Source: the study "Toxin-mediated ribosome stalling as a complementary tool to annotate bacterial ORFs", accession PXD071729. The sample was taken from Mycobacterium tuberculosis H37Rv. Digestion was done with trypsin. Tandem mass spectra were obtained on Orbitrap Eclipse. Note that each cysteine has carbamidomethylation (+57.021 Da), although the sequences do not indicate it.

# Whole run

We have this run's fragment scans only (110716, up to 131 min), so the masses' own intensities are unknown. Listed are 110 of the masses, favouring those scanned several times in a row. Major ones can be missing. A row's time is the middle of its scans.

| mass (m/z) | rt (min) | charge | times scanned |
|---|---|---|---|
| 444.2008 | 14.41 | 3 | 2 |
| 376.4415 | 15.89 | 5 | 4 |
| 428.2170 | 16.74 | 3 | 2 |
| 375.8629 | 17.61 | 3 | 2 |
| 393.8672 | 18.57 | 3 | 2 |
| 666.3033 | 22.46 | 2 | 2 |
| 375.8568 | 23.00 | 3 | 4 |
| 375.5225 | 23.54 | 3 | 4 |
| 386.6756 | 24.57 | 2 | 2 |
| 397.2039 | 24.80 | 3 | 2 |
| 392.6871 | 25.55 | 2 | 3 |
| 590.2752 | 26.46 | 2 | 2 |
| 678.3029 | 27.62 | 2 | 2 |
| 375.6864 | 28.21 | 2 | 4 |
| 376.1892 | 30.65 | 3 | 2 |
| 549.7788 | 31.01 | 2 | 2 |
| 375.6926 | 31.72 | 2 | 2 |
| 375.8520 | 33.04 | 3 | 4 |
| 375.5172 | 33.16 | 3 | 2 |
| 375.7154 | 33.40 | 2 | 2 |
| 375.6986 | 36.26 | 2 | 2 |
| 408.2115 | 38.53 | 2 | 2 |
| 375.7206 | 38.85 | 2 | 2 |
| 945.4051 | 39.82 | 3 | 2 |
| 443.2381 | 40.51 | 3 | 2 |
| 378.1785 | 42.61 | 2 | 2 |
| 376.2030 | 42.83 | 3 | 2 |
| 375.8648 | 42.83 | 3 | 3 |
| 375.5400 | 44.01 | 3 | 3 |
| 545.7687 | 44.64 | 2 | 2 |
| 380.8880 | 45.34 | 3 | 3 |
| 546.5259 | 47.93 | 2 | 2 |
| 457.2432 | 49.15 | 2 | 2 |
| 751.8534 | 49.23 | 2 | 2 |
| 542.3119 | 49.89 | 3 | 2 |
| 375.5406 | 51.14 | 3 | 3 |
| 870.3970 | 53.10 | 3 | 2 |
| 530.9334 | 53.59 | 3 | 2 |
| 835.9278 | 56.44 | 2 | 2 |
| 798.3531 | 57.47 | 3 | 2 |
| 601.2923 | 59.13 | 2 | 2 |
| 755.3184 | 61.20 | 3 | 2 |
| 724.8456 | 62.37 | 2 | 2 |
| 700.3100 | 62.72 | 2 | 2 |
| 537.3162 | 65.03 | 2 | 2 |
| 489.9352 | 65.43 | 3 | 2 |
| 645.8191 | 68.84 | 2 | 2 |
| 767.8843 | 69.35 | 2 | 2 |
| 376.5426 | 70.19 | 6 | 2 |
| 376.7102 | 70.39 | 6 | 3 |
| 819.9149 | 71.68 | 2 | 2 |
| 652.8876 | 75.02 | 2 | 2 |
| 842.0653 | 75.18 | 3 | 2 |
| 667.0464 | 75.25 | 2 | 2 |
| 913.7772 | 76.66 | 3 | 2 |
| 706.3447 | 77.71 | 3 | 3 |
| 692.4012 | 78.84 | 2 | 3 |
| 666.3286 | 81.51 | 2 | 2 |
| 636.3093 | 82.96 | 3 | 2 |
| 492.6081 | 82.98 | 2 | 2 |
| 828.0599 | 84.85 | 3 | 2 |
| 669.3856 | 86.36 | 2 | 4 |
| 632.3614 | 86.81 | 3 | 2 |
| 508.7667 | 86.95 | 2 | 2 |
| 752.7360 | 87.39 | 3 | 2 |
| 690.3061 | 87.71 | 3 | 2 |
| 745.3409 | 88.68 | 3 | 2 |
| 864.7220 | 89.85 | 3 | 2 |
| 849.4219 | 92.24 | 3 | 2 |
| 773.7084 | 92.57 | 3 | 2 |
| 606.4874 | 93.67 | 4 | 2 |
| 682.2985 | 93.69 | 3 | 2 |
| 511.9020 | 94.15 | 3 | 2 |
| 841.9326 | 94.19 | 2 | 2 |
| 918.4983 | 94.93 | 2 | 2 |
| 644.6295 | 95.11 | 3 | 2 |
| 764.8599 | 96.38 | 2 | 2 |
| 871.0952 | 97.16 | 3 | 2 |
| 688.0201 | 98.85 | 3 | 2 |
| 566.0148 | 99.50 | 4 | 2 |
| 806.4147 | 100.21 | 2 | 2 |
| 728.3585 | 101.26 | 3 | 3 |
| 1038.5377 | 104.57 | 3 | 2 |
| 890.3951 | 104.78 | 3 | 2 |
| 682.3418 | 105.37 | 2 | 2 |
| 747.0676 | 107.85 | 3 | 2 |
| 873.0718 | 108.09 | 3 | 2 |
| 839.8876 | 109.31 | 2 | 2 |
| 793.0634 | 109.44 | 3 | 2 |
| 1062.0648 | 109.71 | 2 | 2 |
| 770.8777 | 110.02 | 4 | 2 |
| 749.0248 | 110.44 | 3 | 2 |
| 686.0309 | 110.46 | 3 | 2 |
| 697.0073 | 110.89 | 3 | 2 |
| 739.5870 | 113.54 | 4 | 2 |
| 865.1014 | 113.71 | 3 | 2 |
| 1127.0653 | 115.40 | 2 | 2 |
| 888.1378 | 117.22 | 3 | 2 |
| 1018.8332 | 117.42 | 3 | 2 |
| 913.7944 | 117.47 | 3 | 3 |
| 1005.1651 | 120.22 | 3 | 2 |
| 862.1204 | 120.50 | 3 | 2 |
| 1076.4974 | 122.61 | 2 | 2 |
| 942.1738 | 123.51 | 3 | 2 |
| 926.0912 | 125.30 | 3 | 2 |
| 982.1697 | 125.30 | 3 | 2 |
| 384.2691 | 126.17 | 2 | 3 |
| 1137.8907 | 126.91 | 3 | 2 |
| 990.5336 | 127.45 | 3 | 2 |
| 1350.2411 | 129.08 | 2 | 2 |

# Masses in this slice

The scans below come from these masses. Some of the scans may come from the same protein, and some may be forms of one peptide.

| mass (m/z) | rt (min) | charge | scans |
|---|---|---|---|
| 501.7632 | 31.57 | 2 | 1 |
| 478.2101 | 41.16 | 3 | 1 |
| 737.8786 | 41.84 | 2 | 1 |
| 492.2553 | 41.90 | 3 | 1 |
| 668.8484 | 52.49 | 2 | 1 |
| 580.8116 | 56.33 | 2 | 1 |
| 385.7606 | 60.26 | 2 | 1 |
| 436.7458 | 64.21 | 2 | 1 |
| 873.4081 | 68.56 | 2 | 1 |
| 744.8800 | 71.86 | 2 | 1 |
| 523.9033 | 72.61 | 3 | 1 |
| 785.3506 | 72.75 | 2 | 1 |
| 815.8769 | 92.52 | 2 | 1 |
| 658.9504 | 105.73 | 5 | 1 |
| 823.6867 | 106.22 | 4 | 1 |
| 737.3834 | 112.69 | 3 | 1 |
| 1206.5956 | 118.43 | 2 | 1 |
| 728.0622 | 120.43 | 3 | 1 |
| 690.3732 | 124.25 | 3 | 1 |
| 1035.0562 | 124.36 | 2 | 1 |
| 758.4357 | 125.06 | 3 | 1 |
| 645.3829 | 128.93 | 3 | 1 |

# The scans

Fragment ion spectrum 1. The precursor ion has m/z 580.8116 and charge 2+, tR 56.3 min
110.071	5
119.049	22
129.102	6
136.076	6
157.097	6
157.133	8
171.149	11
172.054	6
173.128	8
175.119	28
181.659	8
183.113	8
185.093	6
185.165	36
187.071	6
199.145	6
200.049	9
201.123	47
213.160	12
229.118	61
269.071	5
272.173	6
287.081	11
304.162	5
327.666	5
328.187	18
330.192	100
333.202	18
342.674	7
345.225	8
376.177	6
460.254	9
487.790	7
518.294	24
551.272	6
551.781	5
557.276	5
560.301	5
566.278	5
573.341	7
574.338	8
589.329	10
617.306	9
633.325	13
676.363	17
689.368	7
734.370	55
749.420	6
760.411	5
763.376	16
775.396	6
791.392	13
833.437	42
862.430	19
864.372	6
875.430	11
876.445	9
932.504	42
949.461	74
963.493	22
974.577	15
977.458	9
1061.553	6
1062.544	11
Fragment assignments:
y1 +R	175.12
y2 +E	304.16
y4 +TI	518.29
y5 +D	633.33
y6 +T	734.37
y7 +V	833.44
y8 +V	932.50
y9 +E	1061.55
b2 +VE	229.12
b3 +V	328.19
a2	201.12
Hits:
* VEVVTDTIER: very high

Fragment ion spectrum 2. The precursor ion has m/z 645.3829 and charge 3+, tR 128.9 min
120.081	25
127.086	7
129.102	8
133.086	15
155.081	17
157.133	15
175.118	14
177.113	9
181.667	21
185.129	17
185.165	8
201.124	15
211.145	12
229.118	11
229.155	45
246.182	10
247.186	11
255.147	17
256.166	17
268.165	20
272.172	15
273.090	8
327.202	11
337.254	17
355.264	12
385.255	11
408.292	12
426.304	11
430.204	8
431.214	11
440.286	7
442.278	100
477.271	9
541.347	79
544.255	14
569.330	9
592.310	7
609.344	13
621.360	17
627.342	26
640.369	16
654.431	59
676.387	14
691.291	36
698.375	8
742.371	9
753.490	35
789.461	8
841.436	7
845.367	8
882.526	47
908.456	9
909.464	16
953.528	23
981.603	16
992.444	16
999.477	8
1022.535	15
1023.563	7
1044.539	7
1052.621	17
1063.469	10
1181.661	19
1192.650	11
Fragment assignments:
y1 +R	175.12
y2 +P	272.17
y3 +L	385.26
y4 +G	442.28
y5 +V	541.35
y6 +I	654.43
y7 +V	753.49
y9 +VE	981.60
b2 +LA	185.13
b3 +A	256.17
b5 +LA	440.29
b7 +AE	640.37
b10 +LEA	953.53
y2-NH3	255.15
a2	157.13
int(VE-CO)	201.12
int(LP)	211.15
int(VE)	229.12
int(GLP)	268.17
int(AALA)	327.20
Hits:
* LAALAAELEAVEVIVGLPR: very high

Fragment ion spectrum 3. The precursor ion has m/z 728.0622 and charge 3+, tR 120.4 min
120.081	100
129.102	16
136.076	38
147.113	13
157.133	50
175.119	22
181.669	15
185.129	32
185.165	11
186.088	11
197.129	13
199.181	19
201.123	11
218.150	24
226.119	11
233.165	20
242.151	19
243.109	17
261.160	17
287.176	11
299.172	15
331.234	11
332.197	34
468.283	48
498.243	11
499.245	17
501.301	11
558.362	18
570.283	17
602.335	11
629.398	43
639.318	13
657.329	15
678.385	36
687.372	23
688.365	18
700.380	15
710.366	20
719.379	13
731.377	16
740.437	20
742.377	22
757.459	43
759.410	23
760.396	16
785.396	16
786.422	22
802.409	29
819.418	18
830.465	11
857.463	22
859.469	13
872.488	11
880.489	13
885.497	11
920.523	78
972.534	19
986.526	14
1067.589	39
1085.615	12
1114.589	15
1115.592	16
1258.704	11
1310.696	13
Fragment assignments:
y1 +K	147.11
y2 +A	218.15
y3 +I	331.23
y5 +NL	558.36
y6 +A	629.40
y7 +Q	757.46
y8 +Y	920.52
y9 +F	1067.59
b2 +AL	185.13
b3 +F	332.20
b6 +LEN	688.37
b7 +A	759.41
b8 +L	872.49
b9 +N	986.53
b10 +Q	1114.59
y1-H2O	129.10
y2-NH3	201.12
y7-NH3	740.44
b7-NH3	742.38
a2	157.13
int(NA)	186.09
int(LF-CO)	233.17
int(NQ)	243.11
int(LF)	261.16
int(NAL)	299.17
imm(F)	120.08
imm(Y)	136.08
b10 iso1	1115.59
Hits:
* ALFLENALNQFYQANLIAK with an M+1 precursor: very high

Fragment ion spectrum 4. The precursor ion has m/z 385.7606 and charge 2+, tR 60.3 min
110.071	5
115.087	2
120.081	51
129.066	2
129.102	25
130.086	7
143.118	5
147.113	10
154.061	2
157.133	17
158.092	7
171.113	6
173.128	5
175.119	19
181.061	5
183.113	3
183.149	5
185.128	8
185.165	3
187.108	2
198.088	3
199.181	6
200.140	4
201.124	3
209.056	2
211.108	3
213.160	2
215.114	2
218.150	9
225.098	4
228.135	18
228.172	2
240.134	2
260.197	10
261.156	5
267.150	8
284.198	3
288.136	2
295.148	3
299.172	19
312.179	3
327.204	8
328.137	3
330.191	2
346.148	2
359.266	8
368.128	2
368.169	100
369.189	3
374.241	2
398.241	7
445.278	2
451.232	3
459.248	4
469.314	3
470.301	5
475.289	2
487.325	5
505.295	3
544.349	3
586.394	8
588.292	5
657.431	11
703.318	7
Fragment assignments:
y1 +K	147.11
y2 +L	260.20
y3 +V	359.27
y4 +Q	487.33
y5 +V	586.39
y6 +A	657.43
b2 +LA	185.13
b3 +V	284.20
y1-H2O	129.10
y1-NH3	130.09
y4-H2O	469.31
y4-NH3	470.30
a2	157.13
Hits:
* LAVQVLK: very high

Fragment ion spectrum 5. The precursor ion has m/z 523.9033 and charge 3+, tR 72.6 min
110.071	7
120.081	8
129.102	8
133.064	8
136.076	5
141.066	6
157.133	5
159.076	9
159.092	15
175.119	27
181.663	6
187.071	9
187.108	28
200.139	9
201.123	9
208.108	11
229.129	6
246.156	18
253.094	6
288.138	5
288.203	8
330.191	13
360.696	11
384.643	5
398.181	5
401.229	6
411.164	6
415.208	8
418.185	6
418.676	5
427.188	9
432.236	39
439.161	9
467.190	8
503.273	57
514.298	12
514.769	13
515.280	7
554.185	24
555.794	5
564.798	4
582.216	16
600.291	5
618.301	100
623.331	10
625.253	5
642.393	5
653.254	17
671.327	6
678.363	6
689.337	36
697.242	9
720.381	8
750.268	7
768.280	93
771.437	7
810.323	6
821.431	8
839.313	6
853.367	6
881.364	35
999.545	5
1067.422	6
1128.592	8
Fragment assignments:
y1 +R	175.12
y2 +A	246.16
y3 +W	432.24
y4 +A	503.27
y5 +D	618.30
y6 +A	689.34
b2 +AD	187.07
b4 +DH	439.16
b5 +D	554.19
b6 +V	653.25
b7 +D	768.28
b7^2+	384.64
b8 +L	881.36
b10 +AD	1067.42
y2-NH3	229.13
y3-NH3	415.21
y3-NH3^2+	208.11
y5-H2O	600.29
y6-H2O	671.33
b7-H2O	750.27
a2	159.08
a4	411.16
a8	853.37
int(DH)	253.09
int(DHDV)	467.19
imm(H)	110.07
imm(W)	159.09
Hits:
* ADDHDVDLADAWAR: very high
Likely interfering peptide: DVNIEEVEKPELR, 3+, precursor 523.94. Ions: y2 288.20, y4 514.30, y5 642.39, y6 771.44, y8 999.55, y9 1128.59

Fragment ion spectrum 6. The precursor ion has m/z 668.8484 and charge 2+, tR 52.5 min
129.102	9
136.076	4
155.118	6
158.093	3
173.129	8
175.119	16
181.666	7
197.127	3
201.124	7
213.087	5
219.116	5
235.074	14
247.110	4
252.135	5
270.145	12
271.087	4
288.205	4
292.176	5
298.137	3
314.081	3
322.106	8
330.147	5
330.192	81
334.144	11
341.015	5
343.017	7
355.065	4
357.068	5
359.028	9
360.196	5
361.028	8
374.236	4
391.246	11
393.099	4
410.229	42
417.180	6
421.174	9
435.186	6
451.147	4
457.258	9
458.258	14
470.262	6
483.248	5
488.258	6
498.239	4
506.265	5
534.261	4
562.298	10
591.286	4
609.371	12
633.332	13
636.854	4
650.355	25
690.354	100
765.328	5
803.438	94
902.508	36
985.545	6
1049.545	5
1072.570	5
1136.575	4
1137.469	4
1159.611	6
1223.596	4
Fragment assignments:
y1 +R	175.12
y5	562.30
y6 +A	633.33
y7 +G	690.35
y8 +L	803.44
y9 +V	902.51
y10 +M[+15.9949]	1049.55
y11 +S	1136.58
y12 +S	1223.60
b2 +LS	201.12
b4 +SM[+15.9949]	435.19
b5 +V	534.26
y1-NH3	158.09
y10-CH4SO	985.55
y11-CH4SO	1072.57
y12-CH4SO	1159.61
b3-H2O	270.15
b4-H2O	417.18
b5-CH4SO	470.26
a2	173.13
a5	506.27
precursor-CH4SO^2+	636.85
int(M[+15.9949]V-CO)	219.12
int(SM[+15.9949])	235.07
int(M[+15.9949]V)	247.11
int(SSM[+15.9949])	322.11
int(SM[+15.9949]V)	334.14
int(M[+15.9949]VL)	360.20
int(SSM[+15.9949]V)	421.17
Hits:
* LSSM[+15.9949]VLGANSSVR: very high

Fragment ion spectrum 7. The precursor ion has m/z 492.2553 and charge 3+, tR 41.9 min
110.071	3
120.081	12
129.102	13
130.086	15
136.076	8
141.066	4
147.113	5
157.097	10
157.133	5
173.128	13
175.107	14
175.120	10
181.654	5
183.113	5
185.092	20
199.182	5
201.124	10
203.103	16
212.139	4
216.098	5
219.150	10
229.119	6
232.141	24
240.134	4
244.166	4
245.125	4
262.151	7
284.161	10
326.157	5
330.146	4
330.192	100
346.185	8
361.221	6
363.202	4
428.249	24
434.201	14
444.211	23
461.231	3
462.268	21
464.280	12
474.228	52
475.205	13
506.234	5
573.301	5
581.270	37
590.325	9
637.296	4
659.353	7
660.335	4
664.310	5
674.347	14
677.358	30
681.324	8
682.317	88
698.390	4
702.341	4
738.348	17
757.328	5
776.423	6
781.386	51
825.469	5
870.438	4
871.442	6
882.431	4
Fragment assignments:
y1 +R	175.12
y2 +S	262.15
y3 +V	361.22
y4 +T	462.27
y5 +Q	590.33
y6 +S	677.36
y7 +V	776.42
y13^2+	681.32
b2 +LD	229.12
b4 +QS	444.21
y2-NH3	245.13
y5-NH3	573.30
y6-H2O	659.35
y6-NH3	660.34
b7-NH3	682.32
b8-NH3	781.39
a2	201.12
Hits:
* LDQSGPTVSQTVSR: very high

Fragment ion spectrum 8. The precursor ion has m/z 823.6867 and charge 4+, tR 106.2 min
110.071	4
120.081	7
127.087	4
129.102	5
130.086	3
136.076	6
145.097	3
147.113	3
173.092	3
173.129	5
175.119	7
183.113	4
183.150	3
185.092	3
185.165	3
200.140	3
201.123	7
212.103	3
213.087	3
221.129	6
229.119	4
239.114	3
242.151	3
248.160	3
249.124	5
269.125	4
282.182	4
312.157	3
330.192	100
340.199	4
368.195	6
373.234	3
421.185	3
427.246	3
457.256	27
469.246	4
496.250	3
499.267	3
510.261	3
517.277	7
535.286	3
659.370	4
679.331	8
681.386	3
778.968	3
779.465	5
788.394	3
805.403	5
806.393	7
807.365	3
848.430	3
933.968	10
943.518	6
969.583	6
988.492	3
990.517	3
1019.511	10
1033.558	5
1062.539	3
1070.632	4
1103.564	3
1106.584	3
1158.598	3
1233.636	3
Fragment assignments:
y1 +K	147.11
y9	1019.51
y9^2+	510.26
y11 +TL	1233.64
y14^2+ +ENV	788.39
y17^2+ +PGH	933.97
y18^2+ +I	990.52
b2 +VT	201.12
y1-H2O	129.10
y1-NH3	130.09
y15-NH3^2+	848.43
b2-H2O	183.11
b3-H2O	282.18
a2	173.13
imm(H)	110.07
Hits:
* VTVETTPGGGVTIVIPGHENVTLPHEMAHAVK with an M+1 precursor: low

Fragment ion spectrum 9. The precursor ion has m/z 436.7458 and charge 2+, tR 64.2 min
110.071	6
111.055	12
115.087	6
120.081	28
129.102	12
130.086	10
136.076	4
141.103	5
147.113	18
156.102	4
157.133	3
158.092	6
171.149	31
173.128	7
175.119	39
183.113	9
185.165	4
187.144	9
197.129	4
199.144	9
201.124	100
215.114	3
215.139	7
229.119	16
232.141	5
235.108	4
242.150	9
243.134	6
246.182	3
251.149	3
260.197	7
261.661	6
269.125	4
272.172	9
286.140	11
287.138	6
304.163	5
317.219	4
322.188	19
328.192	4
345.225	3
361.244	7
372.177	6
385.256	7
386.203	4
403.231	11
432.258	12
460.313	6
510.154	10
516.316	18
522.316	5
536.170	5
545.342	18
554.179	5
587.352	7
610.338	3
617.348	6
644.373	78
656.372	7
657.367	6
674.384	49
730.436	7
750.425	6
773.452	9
Fragment assignments:
y1 +R	175.12
y2 +E	304.16
y3 +V	403.23
y4 +L	516.32
y5 +A	587.35
y6 +G	644.37
b2 +DL	229.12
b3 +G	286.14
y1-NH3	158.09
y2-NH3	287.14
y3-NH3	386.20
a2	201.12
int(LGA)	242.15
Hits:
* DLGALVER: very high
Likely interfering peptide: VVELSLGR, 2+, precursor 436.76. Ions: b2 199.14, y2 232.14, y3 345.23, y4 432.26, y5 545.34, y6 674.38, y7 773.45

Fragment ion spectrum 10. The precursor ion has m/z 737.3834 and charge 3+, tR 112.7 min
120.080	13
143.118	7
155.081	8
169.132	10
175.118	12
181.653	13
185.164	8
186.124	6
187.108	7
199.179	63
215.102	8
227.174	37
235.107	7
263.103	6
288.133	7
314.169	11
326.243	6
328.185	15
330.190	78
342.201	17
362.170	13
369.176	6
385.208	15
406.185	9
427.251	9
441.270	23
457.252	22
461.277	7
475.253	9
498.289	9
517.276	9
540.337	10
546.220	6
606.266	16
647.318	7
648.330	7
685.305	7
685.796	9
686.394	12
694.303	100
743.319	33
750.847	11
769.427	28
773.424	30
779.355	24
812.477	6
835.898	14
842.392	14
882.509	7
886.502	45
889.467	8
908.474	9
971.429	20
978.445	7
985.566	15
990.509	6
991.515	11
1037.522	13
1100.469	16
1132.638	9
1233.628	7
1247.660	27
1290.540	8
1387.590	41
Fragment assignments:
y1 +R	175.12
y3 +AC	406.19
y5 +AE	606.27
y6 +H	743.32
y7 +V	842.39
y8 +E	971.43
y9 +E	1100.47
y10 +W[+3.9949]	1290.54
y11 +P	1387.59
y11^2+	694.30
y12^2+ +L	750.85
y13^2+ +G	779.36
y14^2+ +I	835.90
b2 +LL	227.17
b3 +V	326.24
b4 +D	441.27
b5 +V	540.34
y11-H2O^2+	685.31
y11-NH3^2+	685.80
a2	199.18
int(VD-CO)	187.11
int(VD)	215.10
int(PW[+3.9949])	288.13
int(VDV)	314.17
int(LVD)	328.19
int(DVIG)	385.21
int(LVDV)	427.25
int(PW[+3.9949]EE)	546.22
Hits:
* LLVDVIGLPW[+3.9949]EEVHAEACR: high

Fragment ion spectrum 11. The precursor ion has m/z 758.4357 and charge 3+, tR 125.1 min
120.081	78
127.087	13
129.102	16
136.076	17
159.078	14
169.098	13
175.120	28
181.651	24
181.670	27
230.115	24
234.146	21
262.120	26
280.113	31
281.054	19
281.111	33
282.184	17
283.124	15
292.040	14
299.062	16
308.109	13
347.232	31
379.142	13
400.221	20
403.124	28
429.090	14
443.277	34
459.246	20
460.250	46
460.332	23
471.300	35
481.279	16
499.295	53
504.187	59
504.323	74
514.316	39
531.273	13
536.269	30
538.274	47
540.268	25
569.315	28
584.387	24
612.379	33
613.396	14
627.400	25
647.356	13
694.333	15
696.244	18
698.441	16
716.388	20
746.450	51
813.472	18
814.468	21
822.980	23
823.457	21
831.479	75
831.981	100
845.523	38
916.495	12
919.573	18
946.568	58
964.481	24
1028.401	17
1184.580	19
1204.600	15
Fragment assignments:
y2 +SK	234.15
y3 +L	347.23
y7	746.45
y8 +V	845.52
y9 +T	946.57
y15^2+	831.48
b2 +TG	159.08
b3 +A	230.12
b5 +LG	400.22
b6 +V	499.30
b7 +I	612.38
b10 +PPL	919.57
y1-H2O	129.10
b6-H2O	481.28
a6	471.30
a7	584.39
int(PPLFN)	569.32
int(PPLFNF)	716.39
imm(F)	120.08
y15^2+ iso1	831.98
Hits:
* TGALGVIPPLFNFTVSNVVLSK: very high

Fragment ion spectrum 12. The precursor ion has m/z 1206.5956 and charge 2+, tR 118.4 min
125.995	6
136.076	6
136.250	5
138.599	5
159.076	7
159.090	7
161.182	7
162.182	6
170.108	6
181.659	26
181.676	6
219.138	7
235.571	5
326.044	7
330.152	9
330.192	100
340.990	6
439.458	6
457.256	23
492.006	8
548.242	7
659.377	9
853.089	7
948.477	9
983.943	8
Fragment assignments: nothing assigned
Hits: no peptide assigned

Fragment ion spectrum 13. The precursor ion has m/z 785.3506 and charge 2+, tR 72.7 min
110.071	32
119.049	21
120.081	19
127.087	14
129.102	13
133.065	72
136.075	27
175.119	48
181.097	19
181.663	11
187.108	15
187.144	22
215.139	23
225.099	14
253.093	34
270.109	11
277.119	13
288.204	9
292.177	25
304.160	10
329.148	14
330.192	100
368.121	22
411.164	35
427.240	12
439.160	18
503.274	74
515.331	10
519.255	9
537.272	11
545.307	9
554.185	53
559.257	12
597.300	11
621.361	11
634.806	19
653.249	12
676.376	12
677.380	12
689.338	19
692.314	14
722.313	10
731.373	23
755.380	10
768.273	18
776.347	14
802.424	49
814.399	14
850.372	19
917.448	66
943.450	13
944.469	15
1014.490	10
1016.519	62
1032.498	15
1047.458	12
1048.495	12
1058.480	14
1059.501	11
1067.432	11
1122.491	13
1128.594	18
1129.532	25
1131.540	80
Same neutral mass as scan 5, at another charge and at about the same time. The peaks in common include scan 5's b4, b5, b6, b7, b10, y1, y4 and y6.
Fragment assignments:
y1 +R	175.12
y4 +AWA	503.27
y6 +AD	689.34
y7 +L	802.42
y8 +D	917.45
y9 +V	1016.52
y10 +D	1131.54
y11^2+ +H	634.81
y12^2+ +D	692.31
b4	439.16
b5 +D	554.19
b6 +V	653.25
b7 +D	768.27
b10 +LAD	1067.43
a4	411.16
precursor-H2O^2+	776.35
int(DDH)	368.12
imm(H)	110.07
Hits:
* ADDHDVDLADAWAR: very high

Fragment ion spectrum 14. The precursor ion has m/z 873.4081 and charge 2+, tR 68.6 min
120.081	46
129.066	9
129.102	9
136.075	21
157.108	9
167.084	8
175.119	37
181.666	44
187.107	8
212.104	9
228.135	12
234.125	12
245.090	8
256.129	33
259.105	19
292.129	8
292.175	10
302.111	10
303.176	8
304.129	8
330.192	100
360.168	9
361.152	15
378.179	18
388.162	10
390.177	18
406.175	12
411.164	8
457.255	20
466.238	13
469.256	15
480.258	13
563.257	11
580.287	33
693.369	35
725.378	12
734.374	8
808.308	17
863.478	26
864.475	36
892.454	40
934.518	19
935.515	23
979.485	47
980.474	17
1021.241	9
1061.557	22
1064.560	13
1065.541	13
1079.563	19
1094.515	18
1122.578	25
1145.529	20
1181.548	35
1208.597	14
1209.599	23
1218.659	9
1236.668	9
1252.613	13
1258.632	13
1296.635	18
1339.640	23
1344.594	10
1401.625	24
Fragment assignments:
y1 +R	175.12
y4 +AFS	480.26
y8	892.45
y9 +S	979.49
y10 +D	1094.52
y11 +S	1181.55
y13 +GY	1401.63
y1-H2O	157.11
b3-H2O	256.13
int(VAG)	228.14
int(AGY)	292.13
imm(F)	120.08
imm(Y)	136.08
Hits:
* SSVAGYSDSPSVEAFSR: high

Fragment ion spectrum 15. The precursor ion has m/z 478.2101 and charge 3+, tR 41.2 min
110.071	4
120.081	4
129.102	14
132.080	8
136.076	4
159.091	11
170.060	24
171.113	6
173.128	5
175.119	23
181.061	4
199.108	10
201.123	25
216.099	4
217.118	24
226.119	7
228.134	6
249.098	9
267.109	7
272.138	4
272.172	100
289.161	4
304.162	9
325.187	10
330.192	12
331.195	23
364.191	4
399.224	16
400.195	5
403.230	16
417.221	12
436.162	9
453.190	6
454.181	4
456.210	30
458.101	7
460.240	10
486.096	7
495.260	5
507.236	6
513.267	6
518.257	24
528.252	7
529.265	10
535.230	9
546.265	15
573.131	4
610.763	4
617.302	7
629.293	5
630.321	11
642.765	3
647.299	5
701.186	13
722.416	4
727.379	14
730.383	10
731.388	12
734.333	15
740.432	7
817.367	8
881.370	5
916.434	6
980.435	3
Fragment assignments:
y1 +R	175.12
y2 +E	304.16
y3 +V	403.23
y4 +D	518.26
y5 +E	647.30
y6 +S	734.33
y7 +M[+15.9949]	881.37
y8 +V	980.44
b3 +WEH	453.19
y5-H2O	629.29
y7-CH4SO	817.37
y8-CH4SO	916.43
imm(H)	110.07
imm(W)	159.09
Hits:
* WEHVM[+15.9949]SEDVER: very high

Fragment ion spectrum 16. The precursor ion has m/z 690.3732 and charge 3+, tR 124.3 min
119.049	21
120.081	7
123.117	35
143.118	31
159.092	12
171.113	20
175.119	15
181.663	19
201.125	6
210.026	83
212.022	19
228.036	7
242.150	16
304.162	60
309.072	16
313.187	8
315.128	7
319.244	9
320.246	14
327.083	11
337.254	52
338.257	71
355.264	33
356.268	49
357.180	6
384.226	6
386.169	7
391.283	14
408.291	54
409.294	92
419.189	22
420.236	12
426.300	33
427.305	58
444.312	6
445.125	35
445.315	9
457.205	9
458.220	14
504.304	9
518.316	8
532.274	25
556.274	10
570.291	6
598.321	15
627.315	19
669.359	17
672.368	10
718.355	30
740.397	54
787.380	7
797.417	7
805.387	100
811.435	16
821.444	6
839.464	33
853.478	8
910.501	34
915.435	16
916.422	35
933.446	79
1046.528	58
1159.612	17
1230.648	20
Fragment assignments:
y1 +R	175.12
y2 +E	304.16
y3 +D	419.19
y4 +L	532.27
y5 +W	718.36
y6 +S	805.39
y7 +Q	933.45
y8 +L	1046.53
y9 +I	1159.61
y10 +A	1230.65
b2 +AV	171.11
b6	598.32
b7 +A	669.36
b8 +A	740.40
b9 +V	839.46
b10 +A	910.50
y6-H2O	787.38
y7-H2O	915.44
y7-NH3	916.42
y7-H2O^2+	458.22
a2	143.12
int(LQ)	242.15
int(AAAV)	313.19
int(DQA)	315.13
int(IDQ)	357.18
int(DQAA)	386.17
imm(W)	159.09
Hits:
* AVIDQAAAVAILQSWLDER: very high

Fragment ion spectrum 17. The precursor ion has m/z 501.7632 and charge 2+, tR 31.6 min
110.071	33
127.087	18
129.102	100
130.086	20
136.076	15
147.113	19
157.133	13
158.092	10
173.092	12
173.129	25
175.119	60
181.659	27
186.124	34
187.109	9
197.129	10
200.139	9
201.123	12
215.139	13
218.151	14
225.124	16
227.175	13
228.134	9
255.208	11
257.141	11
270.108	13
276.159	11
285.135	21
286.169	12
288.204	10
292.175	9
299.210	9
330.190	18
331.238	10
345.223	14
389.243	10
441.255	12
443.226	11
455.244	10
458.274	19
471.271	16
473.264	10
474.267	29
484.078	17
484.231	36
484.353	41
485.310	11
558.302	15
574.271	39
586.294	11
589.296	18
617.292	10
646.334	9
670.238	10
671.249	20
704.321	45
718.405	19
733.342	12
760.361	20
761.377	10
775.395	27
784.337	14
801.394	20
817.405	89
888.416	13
Fragment assignments:
y1 +R	175.12
y2 +L	288.20
y3 +G	345.22
y4 +E	474.27
y5 +D	589.30
y6 +D	704.32
y7 +I	817.41
b2 +GK	186.12
b3 +I	299.21
y1-NH3	158.09
Hits:
* GKIDDEGLR: very high

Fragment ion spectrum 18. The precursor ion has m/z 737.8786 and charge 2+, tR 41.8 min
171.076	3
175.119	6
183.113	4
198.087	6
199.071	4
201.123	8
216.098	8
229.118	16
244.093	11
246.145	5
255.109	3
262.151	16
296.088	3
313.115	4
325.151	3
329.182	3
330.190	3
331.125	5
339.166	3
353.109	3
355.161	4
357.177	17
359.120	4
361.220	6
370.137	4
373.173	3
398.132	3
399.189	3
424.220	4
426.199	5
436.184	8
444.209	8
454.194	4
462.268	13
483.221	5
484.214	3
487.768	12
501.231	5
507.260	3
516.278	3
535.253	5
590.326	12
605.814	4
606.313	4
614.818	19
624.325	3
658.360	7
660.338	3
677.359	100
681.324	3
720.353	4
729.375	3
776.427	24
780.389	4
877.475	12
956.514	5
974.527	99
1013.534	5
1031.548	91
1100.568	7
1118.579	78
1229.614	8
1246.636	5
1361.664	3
Same neutral mass as scan 7, in a different charge state and at about the same time. Shared peaks include scan 7's b4, y1, y2, y3, y4, y5, y6 and y7.
Fragment assignments:
y1 +R	175.12
y2 +S	262.15
y3 +V	361.22
y4 +T	462.27
y5 +Q	590.33
y6 +S	677.36
y7 +V	776.43
y8 +T	877.48
y9 +P	974.53
y9^2+	487.77
y10 +G	1031.55
y10^2+	516.28
y11 +S	1118.58
y12 +Q	1246.64
y13 +D	1361.66
b2 +LD	229.12
b3 +Q	357.18
b4 +S	444.21
b5 +G	501.23
y6-NH3	660.34
y9-H2O	956.51
y10-H2O	1013.53
y11-H2O	1100.57
y12-NH3	1229.61
y12-H2O^2+	614.82
b3-H2O	339.17
b4-H2O	426.20
b5-H2O	483.22
b8-H2O	780.39
a2	201.12
a3	329.18
int(QS-H2O)	198.09
int(QS)	216.10
int(DQ)	244.09
int(DQS-H2O)	313.12
int(DQS)	331.13
Hits:
* LDQSGPTVSQTVSR: very high

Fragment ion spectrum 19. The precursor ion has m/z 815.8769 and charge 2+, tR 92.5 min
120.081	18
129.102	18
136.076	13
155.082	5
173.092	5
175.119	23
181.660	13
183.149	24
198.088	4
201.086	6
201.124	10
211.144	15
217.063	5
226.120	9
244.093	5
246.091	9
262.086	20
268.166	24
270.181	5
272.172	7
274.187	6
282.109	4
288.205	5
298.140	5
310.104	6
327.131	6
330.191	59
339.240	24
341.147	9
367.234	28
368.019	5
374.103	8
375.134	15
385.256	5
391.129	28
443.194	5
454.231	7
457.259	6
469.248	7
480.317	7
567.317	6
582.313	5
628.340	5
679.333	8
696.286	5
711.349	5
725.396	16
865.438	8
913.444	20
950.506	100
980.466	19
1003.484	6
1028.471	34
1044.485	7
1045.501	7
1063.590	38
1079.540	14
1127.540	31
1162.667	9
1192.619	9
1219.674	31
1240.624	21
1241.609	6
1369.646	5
Fragment assignments:
y1 +R	175.12
y2 +L	288.21
y4 +MY	582.31
y5 +E	711.35
y7 +TT	913.44
y8 +D	1028.47
y9 +V	1127.54
y10 +L	1240.62
b2 +M[+15.9949]N	262.09
b3 +E	391.13
b2-CH4SO	198.09
b3-CH4SO	327.13
b3-NH3	374.10
imm(Y)	136.08
Hits:
* M[+15.9949]NELVDTTEMYLR: very high
Likely interfering peptide: AEPLGVLPQPNELPR, 2+, precursor 815.45. Ions: b2 201.09, y2 272.17, b3 298.14, y3 385.26, b6 567.32, y5 628.34, y6 725.40, y8 950.51, y9 1063.59, y11 1219.67

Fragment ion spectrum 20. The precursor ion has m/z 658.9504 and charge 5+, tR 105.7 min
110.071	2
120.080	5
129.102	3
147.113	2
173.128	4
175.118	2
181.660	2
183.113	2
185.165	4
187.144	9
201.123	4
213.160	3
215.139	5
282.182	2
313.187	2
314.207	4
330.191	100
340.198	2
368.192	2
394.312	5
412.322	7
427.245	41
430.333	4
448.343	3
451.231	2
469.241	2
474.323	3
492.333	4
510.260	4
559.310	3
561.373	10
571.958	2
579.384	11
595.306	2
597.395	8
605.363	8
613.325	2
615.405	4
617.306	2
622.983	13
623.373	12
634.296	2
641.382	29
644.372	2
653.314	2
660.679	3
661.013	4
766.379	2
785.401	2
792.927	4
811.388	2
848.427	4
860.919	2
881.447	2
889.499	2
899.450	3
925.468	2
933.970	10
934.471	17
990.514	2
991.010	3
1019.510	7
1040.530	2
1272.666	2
Fragment assignments:
y1 +K	147.11
y9	1019.51
y9^2+	510.26
y17^2+	933.97
y17^3+	622.98
y18^2+ +I	990.51
y18^3+	660.68
b2 +VT	201.12
b8	785.40
b10 +GG	899.45
y1-H2O	129.10
y15-NH3^2+	848.43
b2-H2O	183.11
b3-H2O	282.18
b6-H2O	613.33
b10-H2O	881.45
a2	173.13
imm(H)	110.07
y18^3+ iso1	661.01
y17^2+ iso1	934.47
y18^2+ iso1	991.01
Hits:
* VTVETTPGGGVTIVIPGHENVTLPHEMAHAVK: low

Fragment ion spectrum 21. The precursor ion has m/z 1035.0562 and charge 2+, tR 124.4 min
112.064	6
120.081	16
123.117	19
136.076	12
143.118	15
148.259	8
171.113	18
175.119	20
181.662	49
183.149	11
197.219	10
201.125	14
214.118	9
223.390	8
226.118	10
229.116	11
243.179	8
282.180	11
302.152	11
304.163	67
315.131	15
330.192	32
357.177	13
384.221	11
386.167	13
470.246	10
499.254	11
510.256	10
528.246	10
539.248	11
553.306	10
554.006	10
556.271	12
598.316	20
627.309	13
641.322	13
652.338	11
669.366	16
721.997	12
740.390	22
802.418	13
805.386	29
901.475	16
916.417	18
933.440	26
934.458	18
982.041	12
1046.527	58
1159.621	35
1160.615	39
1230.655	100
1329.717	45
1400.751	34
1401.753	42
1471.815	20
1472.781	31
Same neutral mass as scan 16, in a different charge state and at about the same time. Recurring here: that scan's b8, y1, y2, y6, y7, y8, y9 and y10.
Fragment assignments:
y1 +R	175.12
y2 +E	304.16
y6	805.39
y7 +Q	933.44
y8 +L	1046.53
y9 +I	1159.62
y10 +A	1230.66
y11 +V	1329.72
y12 +A	1400.75
y13 +A	1471.82
b2 +AV	171.11
b6	598.32
b7 +A	669.37
b8 +A	740.39
y7-NH3	916.42
b5-NH3	510.26
b7-NH3	652.34
a2	143.12
int(ID-CO)	201.13
int(AAA)	214.12
int(ID)	229.12
int(DQA)	315.13
int(IDQ)	357.18
int(DQAA)	386.17
y9 iso1	1160.62
y12 iso1	1401.75
Hits:
* AVIDQAAAVAILQSWLDER: very high

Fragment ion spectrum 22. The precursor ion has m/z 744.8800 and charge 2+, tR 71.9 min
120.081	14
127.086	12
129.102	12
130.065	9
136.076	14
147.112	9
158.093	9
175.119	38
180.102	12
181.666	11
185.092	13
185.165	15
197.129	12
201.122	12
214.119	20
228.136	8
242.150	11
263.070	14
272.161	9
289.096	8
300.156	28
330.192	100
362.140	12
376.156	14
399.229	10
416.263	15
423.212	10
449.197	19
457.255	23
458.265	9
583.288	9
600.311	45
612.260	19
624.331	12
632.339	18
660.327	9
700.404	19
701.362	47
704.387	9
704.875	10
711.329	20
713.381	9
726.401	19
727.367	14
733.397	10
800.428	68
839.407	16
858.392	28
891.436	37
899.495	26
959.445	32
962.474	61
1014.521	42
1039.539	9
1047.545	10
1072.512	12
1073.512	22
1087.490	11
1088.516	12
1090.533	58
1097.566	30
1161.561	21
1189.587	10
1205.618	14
Fragment assignments:
y1 +R	175.12
y3 +LQ	416.26
y5 +TD	632.34
y7 +CV	891.44
y8 +A	962.47
y9 +Q	1090.53
y10 +V	1189.59
b3 +ADI	300.16
b4 +V	399.23
b10	1073.51
y1-NH3	158.09
y9-H2O	1072.51
b8-H2O	839.41
a3	272.16
Hits:
* ADIVQACVTDLQR: high
Likely interfering peptide: GGVIM[+15.9949]DVVTPEQAR, 2+, precursor 744.38. Ions: b3 214.12, y5 600.31, y6 701.36, y7 800.43, y8 899.50, y9 1014.52, y10 1161.56

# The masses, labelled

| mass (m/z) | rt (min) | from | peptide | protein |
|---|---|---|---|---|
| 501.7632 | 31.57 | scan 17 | GKIDDEGLR | ethA |
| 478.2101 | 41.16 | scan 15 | WEHVM[+15.9949]SEDVER | ideR |
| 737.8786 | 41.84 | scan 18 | LDQSGPTVSQTVSR | ideR |
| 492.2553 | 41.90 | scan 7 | LDQSGPTVSQTVSR | ideR |
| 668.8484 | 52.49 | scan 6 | LSSM[+15.9949]VLGANSSVR | Rv2285 |
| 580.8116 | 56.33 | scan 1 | VEVVTDTIER | ethA |
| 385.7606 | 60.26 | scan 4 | LAVQVLK | Rv2285 |
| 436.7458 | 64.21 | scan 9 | DLGALVER | Rv2285 |
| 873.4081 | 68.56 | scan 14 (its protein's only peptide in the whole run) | SSVAGYSDSPSVEAFSR | pafB (rests on one peptide) |
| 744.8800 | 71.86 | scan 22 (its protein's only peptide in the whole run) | ADIVQACVTDLQR | Rv2571c (rests on one peptide) |
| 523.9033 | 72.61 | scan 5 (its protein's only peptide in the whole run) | ADDHDVDLADAWAR | mazE2 (rests on one peptide) |
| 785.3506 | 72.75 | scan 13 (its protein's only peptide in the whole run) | ADDHDVDLADAWAR | mazE2 (rests on one peptide) |
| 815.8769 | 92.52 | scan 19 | M[+15.9949]NELVDTTEMYLR | ideR |
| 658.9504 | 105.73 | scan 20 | VTVETTPGGGVTIVIPGHENVTLPHEMAHAVK (uncertain) | ideR, if the peptide is right |
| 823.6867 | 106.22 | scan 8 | VTVETTPGGGVTIVIPGHENVTLPHEMAHAVK with an M+1 precursor (uncertain) | ideR, if the peptide is right |
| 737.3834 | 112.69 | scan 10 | LLVDVIGLPW[+3.9949]EEVHAEACR | ideR |
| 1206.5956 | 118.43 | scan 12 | unknown | - |
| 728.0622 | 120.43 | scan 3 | ALFLENALNQFYQANLIAK with an M+1 precursor | ftsX |
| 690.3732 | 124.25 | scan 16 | AVIDQAAAVAILQSWLDER | Rv2554c |
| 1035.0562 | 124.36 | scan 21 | AVIDQAAAVAILQSWLDER | Rv2554c |
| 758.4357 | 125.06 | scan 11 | TGALGVIPPLFNFTVSNVVLSK | Rv2285 |
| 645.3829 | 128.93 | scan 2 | LAALAAELEAVEVIVGLPR | Rv2554c |

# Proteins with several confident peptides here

- Scans 1 and 17: 2 peptides of FAD-containing monooxygenase EthA (ethA, P9WNF9). These scans cover residues 310-319 and 471-479 of its 489 residues.
- Scans 2, 16 and 21: 2 peptides of Putative pre-16S rRNA nuclease (Rv2554c, P9WGV7). These scans cover residues 64-82 and 139-157 of its 170 residues.
- Scans 4, 6, 9 and 11: 4 peptides of Putative diacyglycerol O-acyltransferase Rv2285 (Rv2285, P9WKB5). These scans cover residues 94-101, 199-211, 231-237 and 354-375 of its 445 residues.
- Scans 7, 10, 15, 18 and 19: 4 peptides of Iron-dependent repressor IdeR (ideR, P9WMH1). These scans cover residues 1-13, 34-47 and 85-114 of its 230 residues. Scans 8 and 20 may belong here too.